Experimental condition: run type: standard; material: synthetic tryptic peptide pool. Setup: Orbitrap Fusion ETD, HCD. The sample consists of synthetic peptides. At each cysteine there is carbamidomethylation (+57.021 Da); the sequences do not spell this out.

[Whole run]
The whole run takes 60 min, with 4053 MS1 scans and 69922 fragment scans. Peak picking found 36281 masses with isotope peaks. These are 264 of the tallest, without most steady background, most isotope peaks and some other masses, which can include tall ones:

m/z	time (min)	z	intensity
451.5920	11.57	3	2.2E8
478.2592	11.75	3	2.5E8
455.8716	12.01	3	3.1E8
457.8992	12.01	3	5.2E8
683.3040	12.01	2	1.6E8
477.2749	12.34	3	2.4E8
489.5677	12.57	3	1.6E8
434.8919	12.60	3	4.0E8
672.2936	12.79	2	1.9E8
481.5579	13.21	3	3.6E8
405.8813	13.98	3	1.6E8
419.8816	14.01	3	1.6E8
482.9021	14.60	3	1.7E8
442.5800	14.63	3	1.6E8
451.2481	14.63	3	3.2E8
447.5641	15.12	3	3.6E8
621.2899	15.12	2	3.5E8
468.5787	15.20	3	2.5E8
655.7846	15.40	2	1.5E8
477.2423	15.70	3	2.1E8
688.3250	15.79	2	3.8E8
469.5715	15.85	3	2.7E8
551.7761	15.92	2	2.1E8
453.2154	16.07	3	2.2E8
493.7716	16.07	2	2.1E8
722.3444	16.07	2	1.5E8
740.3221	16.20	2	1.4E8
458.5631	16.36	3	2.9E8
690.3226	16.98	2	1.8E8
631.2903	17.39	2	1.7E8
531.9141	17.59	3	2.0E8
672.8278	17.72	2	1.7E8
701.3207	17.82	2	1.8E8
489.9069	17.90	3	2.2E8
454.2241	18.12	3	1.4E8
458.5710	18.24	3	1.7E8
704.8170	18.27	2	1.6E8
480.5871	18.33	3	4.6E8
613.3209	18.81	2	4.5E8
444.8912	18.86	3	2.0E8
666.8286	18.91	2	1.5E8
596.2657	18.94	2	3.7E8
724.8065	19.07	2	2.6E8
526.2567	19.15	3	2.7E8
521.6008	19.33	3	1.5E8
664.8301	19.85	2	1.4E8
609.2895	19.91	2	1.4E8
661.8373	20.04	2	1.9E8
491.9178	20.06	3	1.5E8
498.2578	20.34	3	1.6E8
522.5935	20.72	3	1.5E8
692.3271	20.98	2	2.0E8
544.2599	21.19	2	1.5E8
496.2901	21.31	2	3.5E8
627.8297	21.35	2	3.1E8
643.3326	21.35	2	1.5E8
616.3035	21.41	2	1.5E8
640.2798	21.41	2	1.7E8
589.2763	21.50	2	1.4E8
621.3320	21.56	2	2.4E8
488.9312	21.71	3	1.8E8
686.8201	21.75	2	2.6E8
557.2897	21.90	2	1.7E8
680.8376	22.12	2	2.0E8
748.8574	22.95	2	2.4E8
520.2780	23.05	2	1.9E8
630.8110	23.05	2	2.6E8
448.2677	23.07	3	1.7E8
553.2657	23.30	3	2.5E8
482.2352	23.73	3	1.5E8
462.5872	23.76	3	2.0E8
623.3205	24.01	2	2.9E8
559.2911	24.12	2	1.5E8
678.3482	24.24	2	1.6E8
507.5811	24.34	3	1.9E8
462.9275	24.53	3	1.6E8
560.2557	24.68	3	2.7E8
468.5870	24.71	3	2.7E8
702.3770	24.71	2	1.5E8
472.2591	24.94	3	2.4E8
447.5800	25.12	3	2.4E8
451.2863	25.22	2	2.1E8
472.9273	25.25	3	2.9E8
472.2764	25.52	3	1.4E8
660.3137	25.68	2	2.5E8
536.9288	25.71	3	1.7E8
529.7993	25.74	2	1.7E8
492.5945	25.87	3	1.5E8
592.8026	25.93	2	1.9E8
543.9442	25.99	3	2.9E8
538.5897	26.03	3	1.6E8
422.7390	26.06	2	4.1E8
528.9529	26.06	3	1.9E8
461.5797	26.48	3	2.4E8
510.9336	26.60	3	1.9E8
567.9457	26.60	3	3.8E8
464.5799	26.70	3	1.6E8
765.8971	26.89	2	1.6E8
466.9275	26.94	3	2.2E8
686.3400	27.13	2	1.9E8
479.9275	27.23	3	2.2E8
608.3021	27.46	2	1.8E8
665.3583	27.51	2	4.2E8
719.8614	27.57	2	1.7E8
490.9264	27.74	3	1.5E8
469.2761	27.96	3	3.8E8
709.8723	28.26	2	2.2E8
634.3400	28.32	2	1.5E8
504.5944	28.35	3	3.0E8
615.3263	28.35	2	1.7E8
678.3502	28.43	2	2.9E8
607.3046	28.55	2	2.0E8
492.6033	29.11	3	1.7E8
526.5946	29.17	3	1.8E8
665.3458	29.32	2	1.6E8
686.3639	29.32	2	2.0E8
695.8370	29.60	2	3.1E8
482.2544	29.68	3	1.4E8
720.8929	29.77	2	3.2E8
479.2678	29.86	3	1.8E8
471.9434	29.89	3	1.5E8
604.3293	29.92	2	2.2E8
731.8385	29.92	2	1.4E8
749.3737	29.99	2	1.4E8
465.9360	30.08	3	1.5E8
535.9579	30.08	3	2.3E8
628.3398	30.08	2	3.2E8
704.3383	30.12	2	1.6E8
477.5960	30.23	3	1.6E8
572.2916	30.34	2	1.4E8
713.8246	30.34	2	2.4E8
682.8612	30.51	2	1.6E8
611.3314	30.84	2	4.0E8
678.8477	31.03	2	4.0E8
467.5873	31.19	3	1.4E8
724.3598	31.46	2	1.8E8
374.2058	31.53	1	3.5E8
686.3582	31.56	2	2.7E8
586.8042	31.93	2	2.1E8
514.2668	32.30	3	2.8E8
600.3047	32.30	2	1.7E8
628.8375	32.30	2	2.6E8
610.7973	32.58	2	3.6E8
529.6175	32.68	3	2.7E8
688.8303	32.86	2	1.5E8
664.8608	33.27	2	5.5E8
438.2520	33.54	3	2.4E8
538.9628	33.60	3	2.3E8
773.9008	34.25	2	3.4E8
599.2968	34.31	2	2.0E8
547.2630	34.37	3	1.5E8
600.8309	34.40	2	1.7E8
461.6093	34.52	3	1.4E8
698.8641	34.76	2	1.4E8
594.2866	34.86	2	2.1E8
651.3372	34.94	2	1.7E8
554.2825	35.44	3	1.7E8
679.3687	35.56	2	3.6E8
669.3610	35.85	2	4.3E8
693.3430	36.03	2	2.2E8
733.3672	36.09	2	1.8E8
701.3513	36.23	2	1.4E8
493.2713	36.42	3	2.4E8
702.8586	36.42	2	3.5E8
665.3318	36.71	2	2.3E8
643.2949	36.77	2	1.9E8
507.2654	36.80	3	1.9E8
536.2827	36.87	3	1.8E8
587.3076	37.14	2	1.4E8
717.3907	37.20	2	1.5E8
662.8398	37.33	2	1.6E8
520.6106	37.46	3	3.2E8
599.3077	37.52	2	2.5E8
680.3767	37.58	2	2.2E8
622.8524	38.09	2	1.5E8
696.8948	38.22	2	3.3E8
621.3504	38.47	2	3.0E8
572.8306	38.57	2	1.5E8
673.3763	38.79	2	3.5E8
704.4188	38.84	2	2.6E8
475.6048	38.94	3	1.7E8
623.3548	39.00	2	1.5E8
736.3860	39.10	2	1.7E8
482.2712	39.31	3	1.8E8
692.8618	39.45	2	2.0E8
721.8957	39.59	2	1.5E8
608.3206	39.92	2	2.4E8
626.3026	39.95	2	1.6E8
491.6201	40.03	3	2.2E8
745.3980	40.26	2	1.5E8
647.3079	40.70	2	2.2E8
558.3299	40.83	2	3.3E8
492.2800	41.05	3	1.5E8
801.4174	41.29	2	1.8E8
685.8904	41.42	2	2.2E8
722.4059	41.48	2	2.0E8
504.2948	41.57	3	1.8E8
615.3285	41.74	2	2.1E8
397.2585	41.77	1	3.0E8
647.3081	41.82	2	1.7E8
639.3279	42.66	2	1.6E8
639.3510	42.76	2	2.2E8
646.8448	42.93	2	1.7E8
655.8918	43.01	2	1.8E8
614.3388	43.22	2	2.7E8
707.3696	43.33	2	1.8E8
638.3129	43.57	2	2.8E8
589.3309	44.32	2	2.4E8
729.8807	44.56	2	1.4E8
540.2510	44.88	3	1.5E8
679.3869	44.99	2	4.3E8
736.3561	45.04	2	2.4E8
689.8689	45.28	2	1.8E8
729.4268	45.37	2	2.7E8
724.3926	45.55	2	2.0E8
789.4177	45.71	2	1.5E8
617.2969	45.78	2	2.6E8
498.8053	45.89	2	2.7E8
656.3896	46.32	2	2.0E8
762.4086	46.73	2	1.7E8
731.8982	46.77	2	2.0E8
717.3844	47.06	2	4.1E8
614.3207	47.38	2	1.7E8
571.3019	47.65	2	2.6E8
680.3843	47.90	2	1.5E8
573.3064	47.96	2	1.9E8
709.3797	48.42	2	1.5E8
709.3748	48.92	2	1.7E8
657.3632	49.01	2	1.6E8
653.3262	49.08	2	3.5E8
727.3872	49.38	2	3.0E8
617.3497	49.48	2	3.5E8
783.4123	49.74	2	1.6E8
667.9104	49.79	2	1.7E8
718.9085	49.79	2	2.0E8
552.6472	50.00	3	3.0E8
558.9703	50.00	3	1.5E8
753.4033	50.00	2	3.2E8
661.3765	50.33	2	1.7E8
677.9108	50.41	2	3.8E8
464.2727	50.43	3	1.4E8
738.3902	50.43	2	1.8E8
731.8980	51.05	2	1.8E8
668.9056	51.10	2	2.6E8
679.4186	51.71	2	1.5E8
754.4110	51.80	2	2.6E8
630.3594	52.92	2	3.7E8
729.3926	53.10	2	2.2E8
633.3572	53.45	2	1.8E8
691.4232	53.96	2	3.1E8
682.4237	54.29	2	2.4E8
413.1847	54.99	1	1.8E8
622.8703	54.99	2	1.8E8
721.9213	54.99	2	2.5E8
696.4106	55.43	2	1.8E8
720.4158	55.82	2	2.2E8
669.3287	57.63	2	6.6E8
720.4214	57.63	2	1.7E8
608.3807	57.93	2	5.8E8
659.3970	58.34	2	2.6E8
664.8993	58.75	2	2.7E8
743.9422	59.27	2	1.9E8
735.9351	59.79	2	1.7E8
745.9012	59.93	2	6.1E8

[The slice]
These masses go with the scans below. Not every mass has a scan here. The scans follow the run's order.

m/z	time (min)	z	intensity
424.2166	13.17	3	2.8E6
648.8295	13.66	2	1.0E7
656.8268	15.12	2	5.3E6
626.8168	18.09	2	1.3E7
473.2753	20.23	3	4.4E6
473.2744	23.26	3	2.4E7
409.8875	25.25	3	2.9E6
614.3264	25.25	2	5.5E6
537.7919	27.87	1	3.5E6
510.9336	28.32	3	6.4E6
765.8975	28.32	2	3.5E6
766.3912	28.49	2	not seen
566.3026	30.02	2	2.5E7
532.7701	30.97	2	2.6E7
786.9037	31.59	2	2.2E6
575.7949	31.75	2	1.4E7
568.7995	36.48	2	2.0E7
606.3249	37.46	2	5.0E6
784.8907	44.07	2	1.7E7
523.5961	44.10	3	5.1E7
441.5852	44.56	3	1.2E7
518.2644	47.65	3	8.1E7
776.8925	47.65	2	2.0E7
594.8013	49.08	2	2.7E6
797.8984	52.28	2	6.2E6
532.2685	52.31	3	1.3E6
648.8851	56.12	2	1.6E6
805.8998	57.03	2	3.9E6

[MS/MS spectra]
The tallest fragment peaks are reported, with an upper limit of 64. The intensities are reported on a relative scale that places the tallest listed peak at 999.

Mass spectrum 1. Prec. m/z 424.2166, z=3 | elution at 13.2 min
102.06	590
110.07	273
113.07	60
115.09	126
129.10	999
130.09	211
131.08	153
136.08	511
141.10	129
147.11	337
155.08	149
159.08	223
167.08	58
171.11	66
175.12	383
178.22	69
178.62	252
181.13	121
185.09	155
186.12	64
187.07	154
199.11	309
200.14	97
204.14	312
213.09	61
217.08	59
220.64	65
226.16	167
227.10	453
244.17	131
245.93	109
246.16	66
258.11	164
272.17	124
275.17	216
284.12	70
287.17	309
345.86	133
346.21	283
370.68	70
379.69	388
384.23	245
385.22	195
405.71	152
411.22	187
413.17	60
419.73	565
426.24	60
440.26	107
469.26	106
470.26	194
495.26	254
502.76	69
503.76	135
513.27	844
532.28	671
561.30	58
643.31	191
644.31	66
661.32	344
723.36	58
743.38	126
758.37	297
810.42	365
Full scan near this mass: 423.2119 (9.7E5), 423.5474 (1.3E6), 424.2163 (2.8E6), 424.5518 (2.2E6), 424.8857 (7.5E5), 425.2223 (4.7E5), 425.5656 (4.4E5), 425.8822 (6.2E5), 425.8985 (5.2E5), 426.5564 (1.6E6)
Peak assignments: {"147.11": "y1", "204.14": "y2", "275.17": "y3", "346.21": "y4", "532.28": "y6", "661.32": "y7", "758.37": "y8", "379.69": "y8++", "200.14": "b2", "287.17": "b3", "384.23": "b4", "513.27": "b5", "129.10": "y1-H2O", "130.09": "y1-NH3", "186.12": "y2-H2O", "643.31": "y7-H2O", "370.68": "y8-H2O++", "495.26": "b5-H2O", "258.11": "int GEA", "284.12": "int PEG", "413.17": "int EPEG", "102.06": "E immonium", "644.31": "y7-H2O isotope"}
Ranked matches:
* KASPEPEGEAAGK (confidence 99%)

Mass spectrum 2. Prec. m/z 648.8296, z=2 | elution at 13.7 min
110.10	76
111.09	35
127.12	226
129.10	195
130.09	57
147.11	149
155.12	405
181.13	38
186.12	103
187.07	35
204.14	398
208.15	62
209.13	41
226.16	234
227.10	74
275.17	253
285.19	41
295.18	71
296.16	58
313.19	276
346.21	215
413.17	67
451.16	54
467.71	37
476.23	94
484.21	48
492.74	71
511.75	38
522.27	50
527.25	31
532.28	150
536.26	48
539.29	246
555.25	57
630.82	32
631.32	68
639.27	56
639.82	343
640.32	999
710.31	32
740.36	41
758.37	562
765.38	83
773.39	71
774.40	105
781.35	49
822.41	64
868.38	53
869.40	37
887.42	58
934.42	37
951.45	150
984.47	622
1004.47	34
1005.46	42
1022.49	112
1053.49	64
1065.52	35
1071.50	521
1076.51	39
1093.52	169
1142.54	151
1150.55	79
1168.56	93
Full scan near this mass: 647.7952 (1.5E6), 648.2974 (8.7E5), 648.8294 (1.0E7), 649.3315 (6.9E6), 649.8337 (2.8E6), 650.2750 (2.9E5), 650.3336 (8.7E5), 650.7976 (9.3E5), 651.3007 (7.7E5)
Relative to scan 1, the neutral mass is about 26.02 Da heavier. The peaks in common include scan 1's y1, y2, y3, y4, y6 and y8. Shifted by that mass: scan 1's b2 to 226.16, b3 to 313.19, b5 to 539.29.
Peak assignments: {"147.11": "y1", "204.14": "y2", "275.17": "y3", "346.21": "y4", "532.28": "y6", "758.37": "y8", "887.42": "y9", "984.47": "y10", "492.74": "y10++", "1071.50": "y11", "536.26": "y11++", "1142.54": "y12", "155.12": "b1", "226.16": "b2", "313.19": "b3", "539.29": "b5", "765.38": "b7", "822.41": "b8", "951.45": "b9", "476.23": "b9++", "1022.49": "b10", "511.75": "b10++", "1093.52": "b11", "1150.55": "b12", "129.10": "y1-H2O", "130.09": "y1-NH3", "186.12": "y2-H2O", "740.36": "y8-H2O", "869.40": "y9-H2O", "1053.49": "y11-H2O", "527.25": "y11-H2O++", "208.15": "b2-H2O", "209.13": "b2-NH3", "295.18": "b3-H2O", "296.16": "b3-NH3", "934.42": "b9-NH3", "467.71": "b9-NH3++", "1004.47": "b10-H2O", "1005.46": "b10-NH3", "127.12": "a1", "285.19": "a3", "1065.52": "a11", "639.82": "precursor-H2O++", "640.32": "precursor-NH3++", "187.07": "int EG", "227.10": "int PE", "413.17": "int EPEG", "484.21": "int PEGEA", "555.25": "int PEGEAA", "639.27": "int PEPEGE"}
Ranked matches:
* [+26.0157]-KASPEPEGEAAGK (confidence 90%)

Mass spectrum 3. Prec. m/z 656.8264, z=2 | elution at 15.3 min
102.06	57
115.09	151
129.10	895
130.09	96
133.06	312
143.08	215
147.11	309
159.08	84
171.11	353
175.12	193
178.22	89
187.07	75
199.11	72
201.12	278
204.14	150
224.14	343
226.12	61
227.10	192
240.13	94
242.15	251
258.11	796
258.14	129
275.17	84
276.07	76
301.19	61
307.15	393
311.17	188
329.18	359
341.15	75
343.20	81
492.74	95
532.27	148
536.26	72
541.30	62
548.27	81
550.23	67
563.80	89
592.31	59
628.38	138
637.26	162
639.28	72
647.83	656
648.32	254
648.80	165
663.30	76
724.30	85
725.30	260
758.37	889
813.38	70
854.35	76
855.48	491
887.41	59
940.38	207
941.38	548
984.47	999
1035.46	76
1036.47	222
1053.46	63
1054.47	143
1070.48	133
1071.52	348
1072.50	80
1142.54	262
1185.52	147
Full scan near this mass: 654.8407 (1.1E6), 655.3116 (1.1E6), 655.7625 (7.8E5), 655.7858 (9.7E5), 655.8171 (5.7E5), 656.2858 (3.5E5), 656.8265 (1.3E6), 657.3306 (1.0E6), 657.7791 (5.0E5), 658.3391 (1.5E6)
Relative to scan 1, this peptide measures about 42.01 Da heavier. The peaks in common include scan 1's y1, y2, y3, y6 and y8. Moved by the same mass: that scan's b2 to 242.15, b3 to 329.18.
Peak assignments: {"147.11": "y1", "204.14": "y2", "275.17": "y3", "532.27": "y6", "758.37": "y8", "887.41": "y9", "984.47": "y10", "492.74": "y10++", "536.26": "y11++", "1142.54": "y12", "171.11": "b1", "242.15": "b2", "329.18": "b3", "129.10": "y1-H2O", "130.09": "y1-NH3", "258.14": "y3-NH3", "1054.47": "y11-NH3", "224.14": "b2-H2O", "311.17": "b3-H2O", "301.19": "a3", "647.83": "precursor-H2O++", "648.32": "precursor-NH3++", "115.09": "int AA-CO", "143.08": "int AA", "159.08": "int AS", "187.07": "int EG", "199.11": "int PE-CO", "227.10": "int PE", "258.11": "int GEA", "102.06": "E immonium"}
Ranked matches:
* [+42.0106]-KASPEPEGEAAGK (confidence 90%)

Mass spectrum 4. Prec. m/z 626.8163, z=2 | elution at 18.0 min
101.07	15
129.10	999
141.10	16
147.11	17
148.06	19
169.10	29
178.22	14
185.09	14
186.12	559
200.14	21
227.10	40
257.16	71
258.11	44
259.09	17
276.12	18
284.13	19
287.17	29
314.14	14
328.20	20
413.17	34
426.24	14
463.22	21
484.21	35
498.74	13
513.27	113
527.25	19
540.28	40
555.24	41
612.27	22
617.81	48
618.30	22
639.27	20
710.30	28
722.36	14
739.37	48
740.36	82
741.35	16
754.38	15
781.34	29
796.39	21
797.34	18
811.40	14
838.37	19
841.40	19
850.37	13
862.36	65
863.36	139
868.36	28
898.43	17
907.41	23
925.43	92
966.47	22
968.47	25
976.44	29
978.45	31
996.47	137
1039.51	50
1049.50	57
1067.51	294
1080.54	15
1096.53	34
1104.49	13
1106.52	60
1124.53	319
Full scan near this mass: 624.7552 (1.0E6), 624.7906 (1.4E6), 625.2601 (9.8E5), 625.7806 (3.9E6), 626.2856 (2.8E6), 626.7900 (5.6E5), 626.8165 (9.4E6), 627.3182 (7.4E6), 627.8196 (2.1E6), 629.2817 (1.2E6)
Peak assignments: no assignments
Ranked matches: unidentified

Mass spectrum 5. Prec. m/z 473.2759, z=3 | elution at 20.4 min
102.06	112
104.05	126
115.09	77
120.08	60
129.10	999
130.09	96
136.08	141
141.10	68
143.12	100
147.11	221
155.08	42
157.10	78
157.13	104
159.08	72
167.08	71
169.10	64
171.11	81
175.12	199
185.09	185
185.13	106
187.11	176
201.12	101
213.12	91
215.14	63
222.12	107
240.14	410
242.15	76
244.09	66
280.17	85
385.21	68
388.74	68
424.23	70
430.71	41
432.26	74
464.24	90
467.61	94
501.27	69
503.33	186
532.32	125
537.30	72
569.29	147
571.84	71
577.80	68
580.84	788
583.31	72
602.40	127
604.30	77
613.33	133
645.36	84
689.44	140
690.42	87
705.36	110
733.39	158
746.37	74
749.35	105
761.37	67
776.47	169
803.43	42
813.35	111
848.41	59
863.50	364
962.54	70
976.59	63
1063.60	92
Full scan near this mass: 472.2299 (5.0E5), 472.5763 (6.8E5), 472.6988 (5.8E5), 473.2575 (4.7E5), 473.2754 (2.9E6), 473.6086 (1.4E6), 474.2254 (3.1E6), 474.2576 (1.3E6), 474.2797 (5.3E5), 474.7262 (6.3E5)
Peak assignments: {"147.11": "y1", "503.33": "y4", "602.40": "y5", "689.44": "y6", "776.47": "y7", "388.74": "y7++", "863.50": "y8", "432.26": "y8++", "976.59": "y9", "1063.60": "y10", "532.32": "y10++", "580.84": "y11++", "129.10": "y1-H2O", "130.09": "y1-NH3", "571.84": "y11-H2O++", "240.14": "b2-H2O", "169.10": "b3-H2O++", "424.23": "b4-H2O", "537.30": "b5-H2O", "102.06": "a1", "467.61": "precursor-NH3+++", "157.10": "int PS-CO", "167.08": "int PS-H2O", "185.09": "int PS", "187.11": "int SV", "201.12": "int SI", "385.21": "int PSIS"}
Ranked matches:
* EKPSISSSVSRLK (confidence 99%)

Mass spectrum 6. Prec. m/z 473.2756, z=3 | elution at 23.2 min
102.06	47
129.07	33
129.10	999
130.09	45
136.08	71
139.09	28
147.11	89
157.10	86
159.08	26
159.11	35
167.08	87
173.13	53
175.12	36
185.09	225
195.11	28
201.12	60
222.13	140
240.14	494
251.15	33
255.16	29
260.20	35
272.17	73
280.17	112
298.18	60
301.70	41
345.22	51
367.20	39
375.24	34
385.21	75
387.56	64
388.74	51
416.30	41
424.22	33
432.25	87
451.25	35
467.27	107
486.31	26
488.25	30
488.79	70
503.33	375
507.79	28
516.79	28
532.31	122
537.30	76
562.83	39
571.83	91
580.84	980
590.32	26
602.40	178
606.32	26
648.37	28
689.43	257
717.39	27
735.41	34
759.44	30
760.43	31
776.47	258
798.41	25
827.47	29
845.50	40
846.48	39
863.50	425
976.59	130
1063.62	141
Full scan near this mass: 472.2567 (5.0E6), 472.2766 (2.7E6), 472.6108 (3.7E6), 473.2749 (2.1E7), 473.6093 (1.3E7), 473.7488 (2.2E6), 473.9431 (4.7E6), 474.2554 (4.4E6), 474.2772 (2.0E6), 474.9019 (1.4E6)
The same precursor as scan 5, but 3 min later. Recurring here: that scan's y7, y7++, y8, y8++, y9, y10, y10++ and y11++.
Peak assignments: {"147.11": "y1", "260.20": "y2", "416.30": "y3", "503.33": "y4", "602.40": "y5", "301.70": "y5++", "689.43": "y6", "345.22": "y6++", "776.47": "y7", "388.74": "y7++", "863.50": "y8", "432.25": "y8++", "976.59": "y9", "488.79": "y9++", "1063.62": "y10", "532.31": "y10++", "580.84": "y11++", "387.56": "y11+++", "129.10": "y1-H2O", "130.09": "y1-NH3", "486.31": "y4-NH3", "759.44": "y7-NH3", "845.50": "y8-H2O", "571.83": "y11-H2O++", "240.14": "b2-H2O", "424.22": "b4-H2O", "537.30": "b5-H2O", "798.41": "b8-H2O", "102.06": "a1", "467.27": "precursor-H2O+++", "157.10": "int PS-CO", "167.08": "int PS-H2O", "173.13": "int SI-CO", "185.09": "int PS", "201.12": "int SI", "280.17": "int PSI-H2O", "298.18": "int PSI", "385.21": "int PSIS"}
Ranked matches:
* EKPSISSSVSRLK (confidence 99%)

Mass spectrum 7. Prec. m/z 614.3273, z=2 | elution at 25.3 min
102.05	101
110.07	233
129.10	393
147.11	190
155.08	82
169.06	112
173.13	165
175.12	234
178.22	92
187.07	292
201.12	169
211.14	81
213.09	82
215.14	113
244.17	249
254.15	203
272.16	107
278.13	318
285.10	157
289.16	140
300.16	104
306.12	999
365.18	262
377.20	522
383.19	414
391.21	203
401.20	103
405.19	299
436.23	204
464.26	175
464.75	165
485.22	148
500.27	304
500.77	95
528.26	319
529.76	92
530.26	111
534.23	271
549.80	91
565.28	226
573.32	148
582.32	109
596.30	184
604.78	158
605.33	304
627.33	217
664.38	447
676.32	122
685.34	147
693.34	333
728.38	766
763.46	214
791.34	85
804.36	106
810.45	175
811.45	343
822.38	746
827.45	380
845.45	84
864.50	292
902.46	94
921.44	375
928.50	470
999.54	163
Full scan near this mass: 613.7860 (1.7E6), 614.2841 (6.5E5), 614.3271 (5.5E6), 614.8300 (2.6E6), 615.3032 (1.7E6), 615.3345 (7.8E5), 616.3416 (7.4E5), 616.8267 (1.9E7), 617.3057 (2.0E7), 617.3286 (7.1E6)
Peak assignments: {"147.11": "y1", "244.17": "y2", "391.21": "y3", "528.26": "y4", "627.33": "y5", "728.38": "y6", "827.45": "y7", "928.50": "y8", "464.75": "y8++", "549.80": "y10++", "187.07": "b2", "300.16": "b3", "401.20": "b4", "500.27": "b5", "129.10": "y1-H2O", "464.26": "y4-CH4SO", "664.38": "y6-CH4SO", "763.46": "y7-CH4SO", "864.50": "y8-CH4SO", "169.06": "b2-H2O", "383.19": "b4-H2O", "102.05": "a1", "272.16": "a3", "582.32": "precursor-CH4SO++", "605.33": "precursor-H2O++", "485.22": "int TVHM[+15.9949]", "110.07": "H immonium"}
Ranked matches:
* EGITVTVHM[+15.9949]PK (confidence 99%)

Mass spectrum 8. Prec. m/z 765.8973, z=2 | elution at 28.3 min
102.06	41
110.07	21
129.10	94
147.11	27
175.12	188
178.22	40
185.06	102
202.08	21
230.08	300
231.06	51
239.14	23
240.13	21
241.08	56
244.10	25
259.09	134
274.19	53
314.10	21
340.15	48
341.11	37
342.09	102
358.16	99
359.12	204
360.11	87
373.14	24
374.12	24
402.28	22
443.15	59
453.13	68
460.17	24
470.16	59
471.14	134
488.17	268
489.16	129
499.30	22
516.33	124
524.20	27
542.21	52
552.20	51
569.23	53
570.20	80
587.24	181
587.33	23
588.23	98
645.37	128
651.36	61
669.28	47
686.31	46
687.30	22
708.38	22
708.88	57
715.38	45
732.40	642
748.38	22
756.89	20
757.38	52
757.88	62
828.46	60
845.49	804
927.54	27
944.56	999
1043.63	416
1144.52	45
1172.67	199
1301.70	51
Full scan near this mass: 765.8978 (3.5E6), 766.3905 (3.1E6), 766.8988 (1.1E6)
Peak assignments: {"175.12": "y1", "274.19": "y2", "402.28": "y3", "516.33": "y4", "645.37": "y5", "732.40": "y6", "845.49": "y7", "944.56": "y8", "1043.63": "y9", "1172.67": "y10", "651.36": "y11++", "708.38": "y12++", "230.08": "b2", "359.12": "b3", "488.17": "b4", "587.24": "b5", "686.31": "b6", "499.30": "y4-NH3", "715.38": "y6-NH3", "828.46": "y7-NH3", "927.54": "y8-NH3", "341.11": "b3-H2O", "342.09": "b3-NH3", "470.16": "b4-H2O", "471.14": "b4-NH3", "569.23": "b5-H2O", "570.20": "b5-NH3", "669.28": "b6-NH3", "202.08": "a2", "460.17": "a4", "756.89": "precursor-H2O++", "757.38": "precursor-NH3++", "241.08": "int EE-H2O", "244.10": "int NE", "259.09": "int EE", "340.15": "int EEV-H2O", "358.16": "int EEV", "373.14": "int NEE", "102.06": "E immonium", "757.88": "precursor-NH3++ isotope"}
Ranked matches:
* DNEEVVLSENKVR (confidence 99%)

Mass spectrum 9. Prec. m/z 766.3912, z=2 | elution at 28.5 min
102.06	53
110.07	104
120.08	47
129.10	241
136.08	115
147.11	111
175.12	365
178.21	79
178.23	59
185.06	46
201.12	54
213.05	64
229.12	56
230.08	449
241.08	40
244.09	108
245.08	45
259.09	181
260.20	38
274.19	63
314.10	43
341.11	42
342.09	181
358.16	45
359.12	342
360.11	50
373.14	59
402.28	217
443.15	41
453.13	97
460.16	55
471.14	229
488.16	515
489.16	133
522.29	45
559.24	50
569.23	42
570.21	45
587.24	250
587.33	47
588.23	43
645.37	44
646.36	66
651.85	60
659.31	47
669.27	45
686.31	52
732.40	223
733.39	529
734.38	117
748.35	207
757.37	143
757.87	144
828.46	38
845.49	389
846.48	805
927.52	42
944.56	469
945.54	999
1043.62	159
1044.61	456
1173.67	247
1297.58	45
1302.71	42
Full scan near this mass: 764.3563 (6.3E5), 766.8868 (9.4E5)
Compared with scan 8, the neutral mass is about 0.99 Da heavier. The peaks in common include scan 8's b2, b3, b4, b5, b6, y1, y2 and y3. Moved by the same mass: that scan's y5 to 646.36, y6 to 733.39, y7 to 846.48, y8 to 945.54, y9 to 1044.61.
Peak assignments: {"175.12": "y1", "274.19": "y2", "402.28": "y3", "646.36": "y5", "733.39": "y6", "846.48": "y7", "945.54": "y8", "1044.61": "y9", "587.33": "y10++", "1302.71": "y11", "651.85": "y11++", "230.08": "b2", "359.12": "b3", "488.16": "b4", "587.24": "b5", "686.31": "b6", "828.46": "y7-H2O", "927.52": "y8-H2O", "213.05": "b2-NH3", "341.11": "b3-H2O", "342.09": "b3-NH3", "471.14": "b4-NH3", "569.23": "b5-H2O", "570.21": "b5-NH3", "669.27": "b6-NH3", "460.16": "a4", "559.24": "a5", "757.87": "precursor-NH3++", "201.12": "int LS", "229.12": "int EV", "241.08": "int EE-H2O", "244.09": "int NE", "245.08": "int EN[+0.9840]", "259.09": "int EE", "358.16": "int EEV", "373.14": "int NEE", "102.06": "E immonium"}
Ranked matches:
* DNEEVVLSEN[+0.9840]KVR (confidence 95%)

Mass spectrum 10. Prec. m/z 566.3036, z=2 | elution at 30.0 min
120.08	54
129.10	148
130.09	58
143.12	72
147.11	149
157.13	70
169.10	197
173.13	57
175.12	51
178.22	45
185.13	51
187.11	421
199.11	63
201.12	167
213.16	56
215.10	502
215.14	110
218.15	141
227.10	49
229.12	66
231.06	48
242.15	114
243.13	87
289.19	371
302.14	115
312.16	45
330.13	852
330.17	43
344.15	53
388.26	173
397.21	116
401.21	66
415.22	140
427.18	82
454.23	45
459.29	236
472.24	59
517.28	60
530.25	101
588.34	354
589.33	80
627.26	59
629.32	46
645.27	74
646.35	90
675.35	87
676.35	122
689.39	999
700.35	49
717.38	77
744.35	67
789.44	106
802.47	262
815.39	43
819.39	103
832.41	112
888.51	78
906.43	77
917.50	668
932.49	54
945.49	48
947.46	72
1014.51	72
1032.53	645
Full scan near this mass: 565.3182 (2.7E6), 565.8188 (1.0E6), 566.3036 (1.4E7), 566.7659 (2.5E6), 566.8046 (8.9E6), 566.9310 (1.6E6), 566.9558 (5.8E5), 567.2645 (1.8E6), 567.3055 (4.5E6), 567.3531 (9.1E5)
Peak assignments: {"147.11": "y1", "218.15": "y2", "289.19": "y3", "388.26": "y4", "459.29": "y5", "588.34": "y6", "689.39": "y7", "802.47": "y8", "917.50": "y9", "1032.53": "y10", "215.10": "b2", "330.13": "b3", "744.35": "b7", "129.10": "y1-H2O", "130.09": "y1-NH3", "201.12": "y2-NH3", "1014.51": "y10-H2O", "187.11": "a2", "302.14": "a3", "215.14": "int LT", "229.12": "int DL", "231.06": "int DD", "242.15": "int AVA", "312.16": "int DLT-H2O", "330.17": "int DLT", "344.15": "int DDL", "401.21": "int TEAV", "415.22": "int LTEA"}
Ranked matches:
* VDDLTEAVAAK (confidence 99%)

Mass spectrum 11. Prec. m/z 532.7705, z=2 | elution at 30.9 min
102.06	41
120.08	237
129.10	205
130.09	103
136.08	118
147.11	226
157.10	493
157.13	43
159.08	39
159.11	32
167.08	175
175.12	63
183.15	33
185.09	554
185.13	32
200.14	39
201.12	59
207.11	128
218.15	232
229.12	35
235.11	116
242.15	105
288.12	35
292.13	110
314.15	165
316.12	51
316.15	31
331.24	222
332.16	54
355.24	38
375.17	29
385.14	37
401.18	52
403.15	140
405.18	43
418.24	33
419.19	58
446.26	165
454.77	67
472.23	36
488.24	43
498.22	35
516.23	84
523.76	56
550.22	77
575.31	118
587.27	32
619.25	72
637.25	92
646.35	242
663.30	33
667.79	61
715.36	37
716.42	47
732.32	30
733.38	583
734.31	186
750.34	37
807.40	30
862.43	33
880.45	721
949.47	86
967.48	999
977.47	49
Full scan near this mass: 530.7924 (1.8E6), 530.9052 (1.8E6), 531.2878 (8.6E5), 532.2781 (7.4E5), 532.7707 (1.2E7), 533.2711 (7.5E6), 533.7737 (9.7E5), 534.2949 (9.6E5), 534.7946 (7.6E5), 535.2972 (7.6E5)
Peak assignments: {"147.11": "y1", "218.15": "y2", "331.24": "y3", "446.26": "y4", "575.31": "y5", "646.35": "y6", "733.38": "y7", "880.45": "y8", "967.48": "y9", "185.09": "b2", "332.16": "b3", "419.19": "b4", "734.31": "b7", "129.10": "y1-H2O", "130.09": "y1-NH3", "200.14": "y2-H2O", "201.12": "y2-NH3", "715.36": "y7-H2O", "862.43": "y8-H2O", "949.47": "y9-H2O", "167.08": "b2-H2O", "314.15": "b3-H2O", "401.18": "b4-H2O", "157.10": "a2", "523.76": "precursor-H2O++", "157.13": "int IA-CO", "159.08": "int SA", "185.13": "int IA", "207.11": "int SF-CO", "229.12": "int DI", "235.11": "int SF", "288.12": "int SAE", "316.12": "int AED", "403.15": "int SAED", "102.06": "E immonium", "120.08": "F immonium"}
Ranked matches:
* PSFSAEDIAK (confidence 99%)

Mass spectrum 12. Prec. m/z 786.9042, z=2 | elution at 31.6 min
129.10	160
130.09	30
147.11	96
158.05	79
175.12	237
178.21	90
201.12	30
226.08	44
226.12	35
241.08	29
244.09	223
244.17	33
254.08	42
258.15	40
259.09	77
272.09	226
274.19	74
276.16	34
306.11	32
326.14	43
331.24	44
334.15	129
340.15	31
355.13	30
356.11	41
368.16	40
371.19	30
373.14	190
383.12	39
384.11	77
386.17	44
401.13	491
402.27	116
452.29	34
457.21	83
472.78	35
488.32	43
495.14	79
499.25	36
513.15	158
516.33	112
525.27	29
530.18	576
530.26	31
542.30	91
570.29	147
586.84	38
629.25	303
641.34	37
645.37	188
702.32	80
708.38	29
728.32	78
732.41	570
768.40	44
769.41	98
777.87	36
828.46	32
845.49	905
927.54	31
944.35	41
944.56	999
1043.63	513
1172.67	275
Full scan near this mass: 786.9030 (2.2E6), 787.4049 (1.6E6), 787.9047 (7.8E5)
Relative to scan 8, this peptide measures about 42.01 Da heavier. Shared peaks include that scan's y4, y5, y6, y7, y8, y9, y10 and y12++. Moved by the same mass: scan 8's b2 to 272.09, b3 to 401.13, b4 to 530.18, b5 to 629.25, b6 to 728.32.
Peak assignments: {"175.12": "y1", "274.19": "y2", "516.33": "y4", "645.37": "y5", "732.41": "y6", "845.49": "y7", "944.56": "y8", "472.78": "y8++", "1043.63": "y9", "1172.67": "y10", "586.84": "y10++", "708.38": "y12++", "158.05": "b1", "272.09": "b2", "401.13": "b3", "530.18": "b4", "629.25": "b5", "728.32": "b6", "828.46": "y7-NH3", "927.54": "y8-NH3", "254.08": "b2-H2O", "383.12": "b3-H2O", "384.11": "b3-NH3", "513.15": "b4-NH3", "244.09": "a2", "373.14": "a3", "201.12": "int LS", "241.08": "int EE-H2O", "259.09": "int EE"}
Ranked matches:
* [+42.0106]-DNEEVVLSENKVR (confidence 90%)

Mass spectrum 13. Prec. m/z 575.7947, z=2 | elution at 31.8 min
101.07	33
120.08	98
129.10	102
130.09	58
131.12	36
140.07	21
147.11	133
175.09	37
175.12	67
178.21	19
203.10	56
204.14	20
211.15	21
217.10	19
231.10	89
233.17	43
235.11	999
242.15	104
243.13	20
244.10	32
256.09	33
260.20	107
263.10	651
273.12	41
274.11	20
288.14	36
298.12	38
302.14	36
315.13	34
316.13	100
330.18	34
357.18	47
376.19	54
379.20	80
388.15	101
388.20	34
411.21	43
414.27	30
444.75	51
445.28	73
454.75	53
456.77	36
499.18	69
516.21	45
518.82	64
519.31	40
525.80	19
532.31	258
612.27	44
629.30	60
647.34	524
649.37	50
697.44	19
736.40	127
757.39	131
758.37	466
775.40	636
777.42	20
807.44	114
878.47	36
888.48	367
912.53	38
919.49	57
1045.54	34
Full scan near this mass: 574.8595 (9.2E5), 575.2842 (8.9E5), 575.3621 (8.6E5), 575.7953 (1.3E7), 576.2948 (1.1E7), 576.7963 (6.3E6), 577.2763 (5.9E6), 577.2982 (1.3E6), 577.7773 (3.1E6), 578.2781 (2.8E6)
Peak assignments: {"147.11": "y1", "260.20": "y2", "445.28": "y4", "532.31": "y5", "647.34": "y6", "775.40": "y7", "388.20": "y7++", "888.48": "y8", "444.75": "y8++", "263.10": "b2", "376.19": "b3", "129.10": "y1-H2O", "130.09": "y1-NH3", "757.39": "y7-H2O", "758.37": "y7-NH3", "379.20": "y7-H2O++", "235.11": "a2", "242.15": "int IQ", "244.10": "int QD", "273.12": "int SGQ", "357.18": "int IQD", "388.15": "int QDSG", "101.07": "Q immonium", "120.08": "F immonium"}
Ranked matches:
* DFIQDSGQIK (confidence 99%)

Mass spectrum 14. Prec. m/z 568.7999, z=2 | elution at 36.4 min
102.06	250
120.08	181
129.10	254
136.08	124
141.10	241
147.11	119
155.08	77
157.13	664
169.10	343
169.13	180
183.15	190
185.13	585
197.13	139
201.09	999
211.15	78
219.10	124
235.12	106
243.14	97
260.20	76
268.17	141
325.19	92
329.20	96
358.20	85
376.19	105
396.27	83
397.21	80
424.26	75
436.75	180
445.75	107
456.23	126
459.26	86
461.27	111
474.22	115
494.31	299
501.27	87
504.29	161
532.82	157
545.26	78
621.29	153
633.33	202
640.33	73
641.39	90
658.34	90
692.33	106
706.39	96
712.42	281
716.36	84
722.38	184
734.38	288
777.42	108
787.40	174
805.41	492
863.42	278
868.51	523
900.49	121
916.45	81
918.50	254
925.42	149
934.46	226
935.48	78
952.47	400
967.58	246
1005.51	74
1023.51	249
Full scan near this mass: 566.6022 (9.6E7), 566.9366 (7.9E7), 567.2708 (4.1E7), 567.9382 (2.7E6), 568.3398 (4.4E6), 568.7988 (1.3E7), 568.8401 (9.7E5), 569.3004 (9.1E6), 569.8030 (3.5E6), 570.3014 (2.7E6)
Peak assignments: {"219.10": "y2", "722.38": "y6", "952.47": "y8", "1023.51": "y9", "185.13": "b2", "658.34": "b6", "805.41": "b7", "918.50": "b8", "201.09": "y2-H2O", "934.46": "y8-H2O", "268.17": "b3-H2O", "397.21": "b4-H2O", "640.33": "b6-H2O", "787.40": "b7-H2O", "900.49": "b8-H2O", "157.13": "a2", "777.42": "a7", "243.14": "int LE", "376.19": "int DFL", "474.22": "int TEKD", "504.29": "int KDFL", "102.06": "E immonium", "120.08": "F immonium"}
Ranked matches:
* IATEKDFLEA (confidence 99%)

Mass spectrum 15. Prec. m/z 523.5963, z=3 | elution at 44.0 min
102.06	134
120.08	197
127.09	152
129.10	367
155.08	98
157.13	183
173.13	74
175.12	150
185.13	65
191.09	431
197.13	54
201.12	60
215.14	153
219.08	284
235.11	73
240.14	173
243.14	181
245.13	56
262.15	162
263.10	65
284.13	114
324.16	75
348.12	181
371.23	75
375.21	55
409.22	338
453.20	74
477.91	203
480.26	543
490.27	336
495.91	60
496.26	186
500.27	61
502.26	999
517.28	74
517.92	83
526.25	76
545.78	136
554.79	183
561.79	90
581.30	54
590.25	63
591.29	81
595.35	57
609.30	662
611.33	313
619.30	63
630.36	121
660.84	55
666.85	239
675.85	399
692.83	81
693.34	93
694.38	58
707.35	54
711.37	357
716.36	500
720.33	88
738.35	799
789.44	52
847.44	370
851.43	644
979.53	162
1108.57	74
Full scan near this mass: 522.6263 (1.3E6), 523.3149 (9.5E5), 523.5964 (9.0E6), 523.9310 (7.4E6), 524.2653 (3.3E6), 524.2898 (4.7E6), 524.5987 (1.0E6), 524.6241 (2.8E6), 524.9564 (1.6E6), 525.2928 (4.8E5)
Peak assignments: {"175.12": "y1", "262.15": "y2", "409.22": "y3", "480.26": "y4", "609.30": "y5", "738.35": "y6", "851.43": "y7", "979.53": "y8", "490.27": "y8++", "1108.57": "y9", "554.79": "y9++", "611.33": "y10++", "675.85": "y11++", "711.37": "y12++", "219.08": "b2", "348.12": "b3", "590.25": "b5", "245.13": "y2-NH3", "591.29": "y5-H2O", "720.33": "y6-H2O", "545.78": "y9-H2O++", "666.85": "y11-H2O++", "155.08": "b2-CH4SO", "284.13": "b3-CH4SO", "526.25": "b5-CH4SO", "191.09": "a2", "502.26": "precursor-CH4SO+++", "517.92": "precursor-NH3+++", "215.14": "int EL-CO", "235.11": "int FS", "243.14": "int EL", "371.23": "int LEK", "500.27": "int ELEK", "102.06": "E immonium", "120.08": "F immonium"}
Ranked matches:
* M[+15.9949]AELEKLEEAFSR (confidence 99%)

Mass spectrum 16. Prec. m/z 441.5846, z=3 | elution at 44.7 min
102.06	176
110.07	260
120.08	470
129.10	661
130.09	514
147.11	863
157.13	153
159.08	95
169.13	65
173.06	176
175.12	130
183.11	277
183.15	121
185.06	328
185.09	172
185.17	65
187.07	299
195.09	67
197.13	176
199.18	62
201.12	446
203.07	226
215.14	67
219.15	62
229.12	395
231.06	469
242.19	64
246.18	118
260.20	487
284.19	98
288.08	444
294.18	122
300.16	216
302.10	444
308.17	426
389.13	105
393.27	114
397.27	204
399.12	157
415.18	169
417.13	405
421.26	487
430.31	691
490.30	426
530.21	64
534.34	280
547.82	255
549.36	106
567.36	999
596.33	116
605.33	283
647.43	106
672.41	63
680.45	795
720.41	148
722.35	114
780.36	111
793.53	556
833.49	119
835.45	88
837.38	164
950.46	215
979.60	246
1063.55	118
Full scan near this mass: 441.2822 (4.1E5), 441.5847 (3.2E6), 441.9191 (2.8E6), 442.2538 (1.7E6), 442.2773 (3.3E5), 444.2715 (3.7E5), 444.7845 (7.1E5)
Peak assignments: {"147.11": "y1", "260.20": "y2", "430.31": "y4", "567.36": "y5", "284.19": "y5++", "680.45": "y6", "793.53": "y7", "397.27": "y7++", "979.60": "y9", "490.30": "y9++", "547.82": "y10++", "605.33": "y11++", "229.12": "b2", "530.21": "b5", "950.46": "b9", "1063.55": "b10", "129.10": "y1-H2O", "130.09": "y1-NH3", "242.19": "y2-H2O", "596.33": "y11-H2O++", "201.12": "a2", "159.08": "int GE-CO", "173.06": "int DG", "187.07": "int GE", "195.09": "int HG", "203.07": "int DD-CO", "231.06": "int DD", "288.08": "int DDG", "300.16": "int GEL", "302.10": "int DGE", "308.17": "int LHG", "415.18": "int DGEL", "417.13": "int DDGE", "421.26": "int LLHG", "102.06": "E immonium", "110.07": "H immonium"}
Ranked matches:
* IDDGELLHGILK (confidence 99%)

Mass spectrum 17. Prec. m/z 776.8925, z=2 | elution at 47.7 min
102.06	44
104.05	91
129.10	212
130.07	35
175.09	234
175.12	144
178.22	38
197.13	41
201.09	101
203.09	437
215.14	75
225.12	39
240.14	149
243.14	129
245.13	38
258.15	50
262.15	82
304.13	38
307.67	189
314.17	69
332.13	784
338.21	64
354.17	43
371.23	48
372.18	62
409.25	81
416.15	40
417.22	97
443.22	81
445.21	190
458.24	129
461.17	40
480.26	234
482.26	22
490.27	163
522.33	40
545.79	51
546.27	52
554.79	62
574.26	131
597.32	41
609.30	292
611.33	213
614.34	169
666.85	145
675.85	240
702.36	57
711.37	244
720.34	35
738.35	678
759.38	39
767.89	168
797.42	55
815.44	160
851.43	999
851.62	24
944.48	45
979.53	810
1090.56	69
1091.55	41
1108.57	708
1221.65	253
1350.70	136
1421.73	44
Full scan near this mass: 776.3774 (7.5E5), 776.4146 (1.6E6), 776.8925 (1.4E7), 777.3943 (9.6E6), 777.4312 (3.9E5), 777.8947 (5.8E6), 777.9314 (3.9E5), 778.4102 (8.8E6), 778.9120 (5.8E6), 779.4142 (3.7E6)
Relative to scan 15, this peptide measures about 16.00 Da lighter. Recurring here: that scan's y7, y8, y8++, y9, y9++, y10++, y11++ and y12++. Moved by the same mass: that scan's b2 to 203.09, b3 to 332.13, b5 to 574.26.
Peak assignments: {"175.12": "y1", "262.15": "y2", "480.26": "y4", "609.30": "y5", "738.35": "y6", "851.43": "y7", "979.53": "y8", "490.27": "y8++", "1108.57": "y9", "554.79": "y9++", "1221.65": "y10", "611.33": "y10++", "1350.70": "y11", "675.85": "y11++", "1421.73": "y12", "711.37": "y12++", "203.09": "b2", "332.13": "b3", "445.21": "b4", "574.26": "b5", "815.44": "b7", "944.48": "b8", "245.13": "y2-NH3", "720.34": "y6-H2O", "1090.56": "y9-H2O", "1091.55": "y9-NH3", "545.79": "y9-H2O++", "666.85": "y11-H2O++", "797.42": "b7-H2O", "175.09": "a2", "304.13": "a3", "417.22": "a4", "546.27": "a5", "767.89": "precursor-H2O++", "201.09": "int AE", "215.14": "int EL-CO", "225.12": "int EL-H2O", "240.14": "int EK-H2O", "243.14": "int EL", "258.15": "int EK", "314.17": "int AEL", "354.17": "int ELE-H2O", "371.23": "int LEK", "372.18": "int ELE", "443.22": "int AELE", "102.06": "E immonium", "104.05": "M immonium"}
Ranked matches:
* MAELEKLEEAFSR (confidence 99%)

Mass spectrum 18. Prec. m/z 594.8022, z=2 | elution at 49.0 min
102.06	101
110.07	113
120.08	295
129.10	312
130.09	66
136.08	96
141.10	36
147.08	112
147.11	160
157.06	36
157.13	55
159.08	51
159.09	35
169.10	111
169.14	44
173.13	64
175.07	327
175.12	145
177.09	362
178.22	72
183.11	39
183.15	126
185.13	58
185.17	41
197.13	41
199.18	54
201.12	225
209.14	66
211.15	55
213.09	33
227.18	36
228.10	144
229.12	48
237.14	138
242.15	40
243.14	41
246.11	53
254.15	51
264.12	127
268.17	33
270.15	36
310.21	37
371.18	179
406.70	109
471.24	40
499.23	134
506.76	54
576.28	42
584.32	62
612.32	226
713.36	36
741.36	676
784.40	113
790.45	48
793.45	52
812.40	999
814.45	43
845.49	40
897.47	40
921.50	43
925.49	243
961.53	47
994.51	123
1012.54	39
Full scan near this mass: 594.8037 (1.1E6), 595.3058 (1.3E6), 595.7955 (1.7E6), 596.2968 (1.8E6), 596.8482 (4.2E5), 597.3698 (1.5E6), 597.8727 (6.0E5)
Peak assignments: {"177.09": "y2", "264.12": "y3", "237.14": "b2", "499.23": "b4", "612.32": "b5", "741.36": "b6", "371.18": "b6++", "812.40": "b7", "406.70": "b7++", "925.49": "b8", "506.76": "b9++", "159.08": "y2-H2O", "246.11": "y3-H2O", "994.51": "b9-H2O", "209.14": "a2", "471.24": "a4", "584.32": "a5", "784.40": "a7", "147.08": "int SS-CO", "157.06": "int SS-H2O", "157.13": "int AI-CO", "173.13": "int IS-CO", "175.07": "int SS", "183.11": "int IS-H2O", "185.13": "int AI", "201.12": "int IS", "243.14": "int LE", "102.06": "E immonium", "110.07": "H immonium", "120.08": "F immonium"}
Ranked matches:
* HVDFLEAISSA (confidence 99%)

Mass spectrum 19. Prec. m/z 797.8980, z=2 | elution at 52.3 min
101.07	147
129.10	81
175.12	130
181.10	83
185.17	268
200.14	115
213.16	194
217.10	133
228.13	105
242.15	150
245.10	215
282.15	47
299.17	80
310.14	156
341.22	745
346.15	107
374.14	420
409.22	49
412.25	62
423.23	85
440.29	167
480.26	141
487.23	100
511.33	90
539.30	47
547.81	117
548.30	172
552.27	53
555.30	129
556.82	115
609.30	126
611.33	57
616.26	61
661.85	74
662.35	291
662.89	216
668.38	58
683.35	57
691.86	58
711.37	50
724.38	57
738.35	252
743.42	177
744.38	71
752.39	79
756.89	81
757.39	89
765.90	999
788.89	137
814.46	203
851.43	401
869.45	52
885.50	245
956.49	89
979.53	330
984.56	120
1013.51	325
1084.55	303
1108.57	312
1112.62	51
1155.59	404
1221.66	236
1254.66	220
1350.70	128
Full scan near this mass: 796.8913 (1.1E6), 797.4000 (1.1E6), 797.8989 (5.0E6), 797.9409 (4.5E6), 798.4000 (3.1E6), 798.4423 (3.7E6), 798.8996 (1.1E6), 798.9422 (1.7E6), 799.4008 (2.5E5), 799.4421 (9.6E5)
Against scan 17, the neutral mass is about 42.01 Da heavier. Shared peaks include that scan's y6, y7, y8, y9, y10, y10++, y11 and y12++. Shifted by that mass: scan 17's b2 to 245.10, b3 to 374.14, b4 to 487.23, b5 to 616.26.
Peak assignments: {"175.12": "y1", "409.22": "y3", "480.26": "y4", "609.30": "y5", "738.35": "y6", "851.43": "y7", "979.53": "y8", "1108.57": "y9", "1221.66": "y10", "611.33": "y10++", "1350.70": "y11", "711.37": "y12++", "245.10": "b2", "374.14": "b3", "487.23": "b4", "616.26": "b5", "217.10": "a2", "346.15": "a3", "788.89": "precursor-H2O++"}
Ranked matches:
* [+42.0106]-MAELEKLEEAFSR (confidence 85%)

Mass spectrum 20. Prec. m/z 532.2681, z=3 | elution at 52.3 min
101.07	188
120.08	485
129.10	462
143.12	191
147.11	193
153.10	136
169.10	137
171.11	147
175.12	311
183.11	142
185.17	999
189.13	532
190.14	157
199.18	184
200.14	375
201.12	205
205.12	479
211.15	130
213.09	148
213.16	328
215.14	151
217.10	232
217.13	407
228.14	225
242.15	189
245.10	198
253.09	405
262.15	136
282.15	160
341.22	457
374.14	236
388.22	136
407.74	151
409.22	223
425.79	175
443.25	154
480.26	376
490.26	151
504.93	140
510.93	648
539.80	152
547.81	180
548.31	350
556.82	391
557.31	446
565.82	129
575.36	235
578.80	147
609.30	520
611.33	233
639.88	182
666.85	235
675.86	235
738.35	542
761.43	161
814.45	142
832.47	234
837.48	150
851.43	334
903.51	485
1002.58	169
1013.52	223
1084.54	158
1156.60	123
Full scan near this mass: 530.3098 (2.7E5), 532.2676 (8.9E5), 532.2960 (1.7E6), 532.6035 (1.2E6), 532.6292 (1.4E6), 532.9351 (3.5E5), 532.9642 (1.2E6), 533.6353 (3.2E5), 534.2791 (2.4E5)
Compared with scan 15, this peptide measures about 26.02 Da heavier. Recurring here: scan 15's y3, y4, y5, y6, y7, y8++, y10++ and y11++. Shifted by that mass: that scan's b2 to 245.10, b3 to 374.14.
Peak assignments: {"175.12": "y1", "262.15": "y2", "409.22": "y3", "480.26": "y4", "609.30": "y5", "738.35": "y6", "851.43": "y7", "490.26": "y8++", "611.33": "y10++", "675.86": "y11++", "245.10": "b2", "374.14": "b3", "666.85": "y11-H2O++", "217.10": "a2", "510.93": "precursor-CH4SO+++", "120.08": "F immonium"}
Ranked matches:
* [+26.0157]-M[+15.9949]AELEKLEEAFSR (confidence 85%)

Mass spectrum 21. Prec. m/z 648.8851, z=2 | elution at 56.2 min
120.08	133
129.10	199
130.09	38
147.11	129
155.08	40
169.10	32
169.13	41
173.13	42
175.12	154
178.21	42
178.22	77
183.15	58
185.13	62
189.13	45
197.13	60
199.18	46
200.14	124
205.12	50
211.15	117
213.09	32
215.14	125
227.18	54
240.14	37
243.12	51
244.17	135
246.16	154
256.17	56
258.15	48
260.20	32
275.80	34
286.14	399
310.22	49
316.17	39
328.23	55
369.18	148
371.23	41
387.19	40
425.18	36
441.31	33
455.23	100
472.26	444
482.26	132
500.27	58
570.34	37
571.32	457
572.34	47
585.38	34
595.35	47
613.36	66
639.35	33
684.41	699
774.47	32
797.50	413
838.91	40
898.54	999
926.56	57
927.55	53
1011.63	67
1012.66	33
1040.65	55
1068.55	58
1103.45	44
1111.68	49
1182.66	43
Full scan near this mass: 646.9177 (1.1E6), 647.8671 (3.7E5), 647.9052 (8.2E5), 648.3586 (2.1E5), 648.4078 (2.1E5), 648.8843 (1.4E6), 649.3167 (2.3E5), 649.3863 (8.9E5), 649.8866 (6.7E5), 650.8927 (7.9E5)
Peak assignments: {"175.12": "y1", "246.16": "y2", "472.26": "y4", "571.32": "y5", "684.41": "y6", "797.50": "y7", "898.54": "y8", "1011.63": "y9", "286.14": "b3", "500.27": "b5", "613.36": "b6", "455.23": "y4-NH3", "482.26": "b5-H2O", "595.35": "b6-H2O", "258.15": "a3", "169.13": "int VP-CO", "197.13": "int VP", "199.18": "int LI-CO", "215.14": "int IT", "227.18": "int LI", "310.22": "int LVP", "328.23": "int LIT", "441.31": "int LITL"}
Ranked matches:
* GDLITLLVPEAR (confidence 99%)

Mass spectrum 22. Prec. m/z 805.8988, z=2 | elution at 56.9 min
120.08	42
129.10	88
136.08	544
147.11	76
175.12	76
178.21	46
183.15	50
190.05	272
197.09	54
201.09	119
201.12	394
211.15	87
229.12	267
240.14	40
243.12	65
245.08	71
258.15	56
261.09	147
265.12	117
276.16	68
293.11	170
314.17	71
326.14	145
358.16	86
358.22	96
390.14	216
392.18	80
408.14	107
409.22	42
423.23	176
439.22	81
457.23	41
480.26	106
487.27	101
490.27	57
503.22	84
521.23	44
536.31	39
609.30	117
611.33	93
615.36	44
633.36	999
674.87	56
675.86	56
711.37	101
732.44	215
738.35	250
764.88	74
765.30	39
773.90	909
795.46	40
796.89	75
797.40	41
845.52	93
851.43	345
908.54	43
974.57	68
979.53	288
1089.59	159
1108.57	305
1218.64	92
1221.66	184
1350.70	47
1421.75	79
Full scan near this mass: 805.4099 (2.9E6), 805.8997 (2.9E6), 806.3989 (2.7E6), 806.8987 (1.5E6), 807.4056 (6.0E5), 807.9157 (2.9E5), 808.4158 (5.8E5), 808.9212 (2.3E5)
Compared with scan 19, the neutral mass is about 16.00 Da heavier. The peaks in common include that scan's y6, y7, y8, y9, y10, y10++, y11 and y12++. Moved by the same mass: that scan's b2 to 261.09, b3 to 390.14, b4 to 503.22.
Peak assignments: {"175.12": "y1", "409.22": "y3", "480.26": "y4", "609.30": "y5", "738.35": "y6", "851.43": "y7", "979.53": "y8", "490.27": "y8++", "1108.57": "y9", "1221.66": "y10", "611.33": "y10++", "1350.70": "y11", "675.86": "y11++", "1421.75": "y12", "711.37": "y12++", "190.05": "b1", "261.09": "b2", "390.14": "b3", "503.22": "b4", "197.09": "b2-CH4SO", "326.14": "b3-CH4SO", "439.22": "b4-CH4SO", "773.90": "precursor-CH4SO++", "796.89": "precursor-H2O++", "314.17": "int AEL", "120.08": "F immonium", "797.40": "precursor-H2O++ isotope"}
Ranked matches:
* [+42.0106]-M[+15.9949]AELEKLEEAFSR (confidence 90%)

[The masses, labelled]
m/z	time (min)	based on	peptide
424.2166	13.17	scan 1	KASPEPEGEAAGK
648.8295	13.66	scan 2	[+26.0157]-KASPEPEGEAAGK
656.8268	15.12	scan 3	[+42.0106]-KASPEPEGEAAGK
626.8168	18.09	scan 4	unassigned
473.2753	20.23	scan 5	EKPSISSSVSRLK
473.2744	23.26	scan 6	EKPSISSSVSRLK
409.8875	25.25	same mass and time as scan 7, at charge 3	EGITVTVHM[+15.9949]PK
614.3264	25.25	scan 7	EGITVTVHM[+15.9949]PK
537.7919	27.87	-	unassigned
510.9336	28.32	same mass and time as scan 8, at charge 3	DNEEVVLSENKVR
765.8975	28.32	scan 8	DNEEVVLSENKVR
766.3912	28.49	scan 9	DNEEVVLSEN[+0.9840]KVR
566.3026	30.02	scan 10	VDDLTEAVAAK
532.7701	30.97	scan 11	PSFSAEDIAK
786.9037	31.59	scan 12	[+42.0106]-DNEEVVLSENKVR
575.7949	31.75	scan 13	DFIQDSGQIK
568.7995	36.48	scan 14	IATEKDFLEA
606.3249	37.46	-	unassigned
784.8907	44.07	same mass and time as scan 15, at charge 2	M[+15.9949]AELEKLEEAFSR
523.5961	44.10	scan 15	M[+15.9949]AELEKLEEAFSR
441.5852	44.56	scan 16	IDDGELLHGILK
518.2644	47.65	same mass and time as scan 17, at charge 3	MAELEKLEEAFSR
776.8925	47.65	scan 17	MAELEKLEEAFSR
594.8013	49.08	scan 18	HVDFLEAISSA
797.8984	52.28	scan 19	[+42.0106]-MAELEKLEEAFSR
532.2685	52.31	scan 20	[+26.0157]-M[+15.9949]AELEKLEEAFSR
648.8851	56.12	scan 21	GDLITLLVPEAR
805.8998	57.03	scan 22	[+42.0106]-M[+15.9949]AELEKLEEAFSR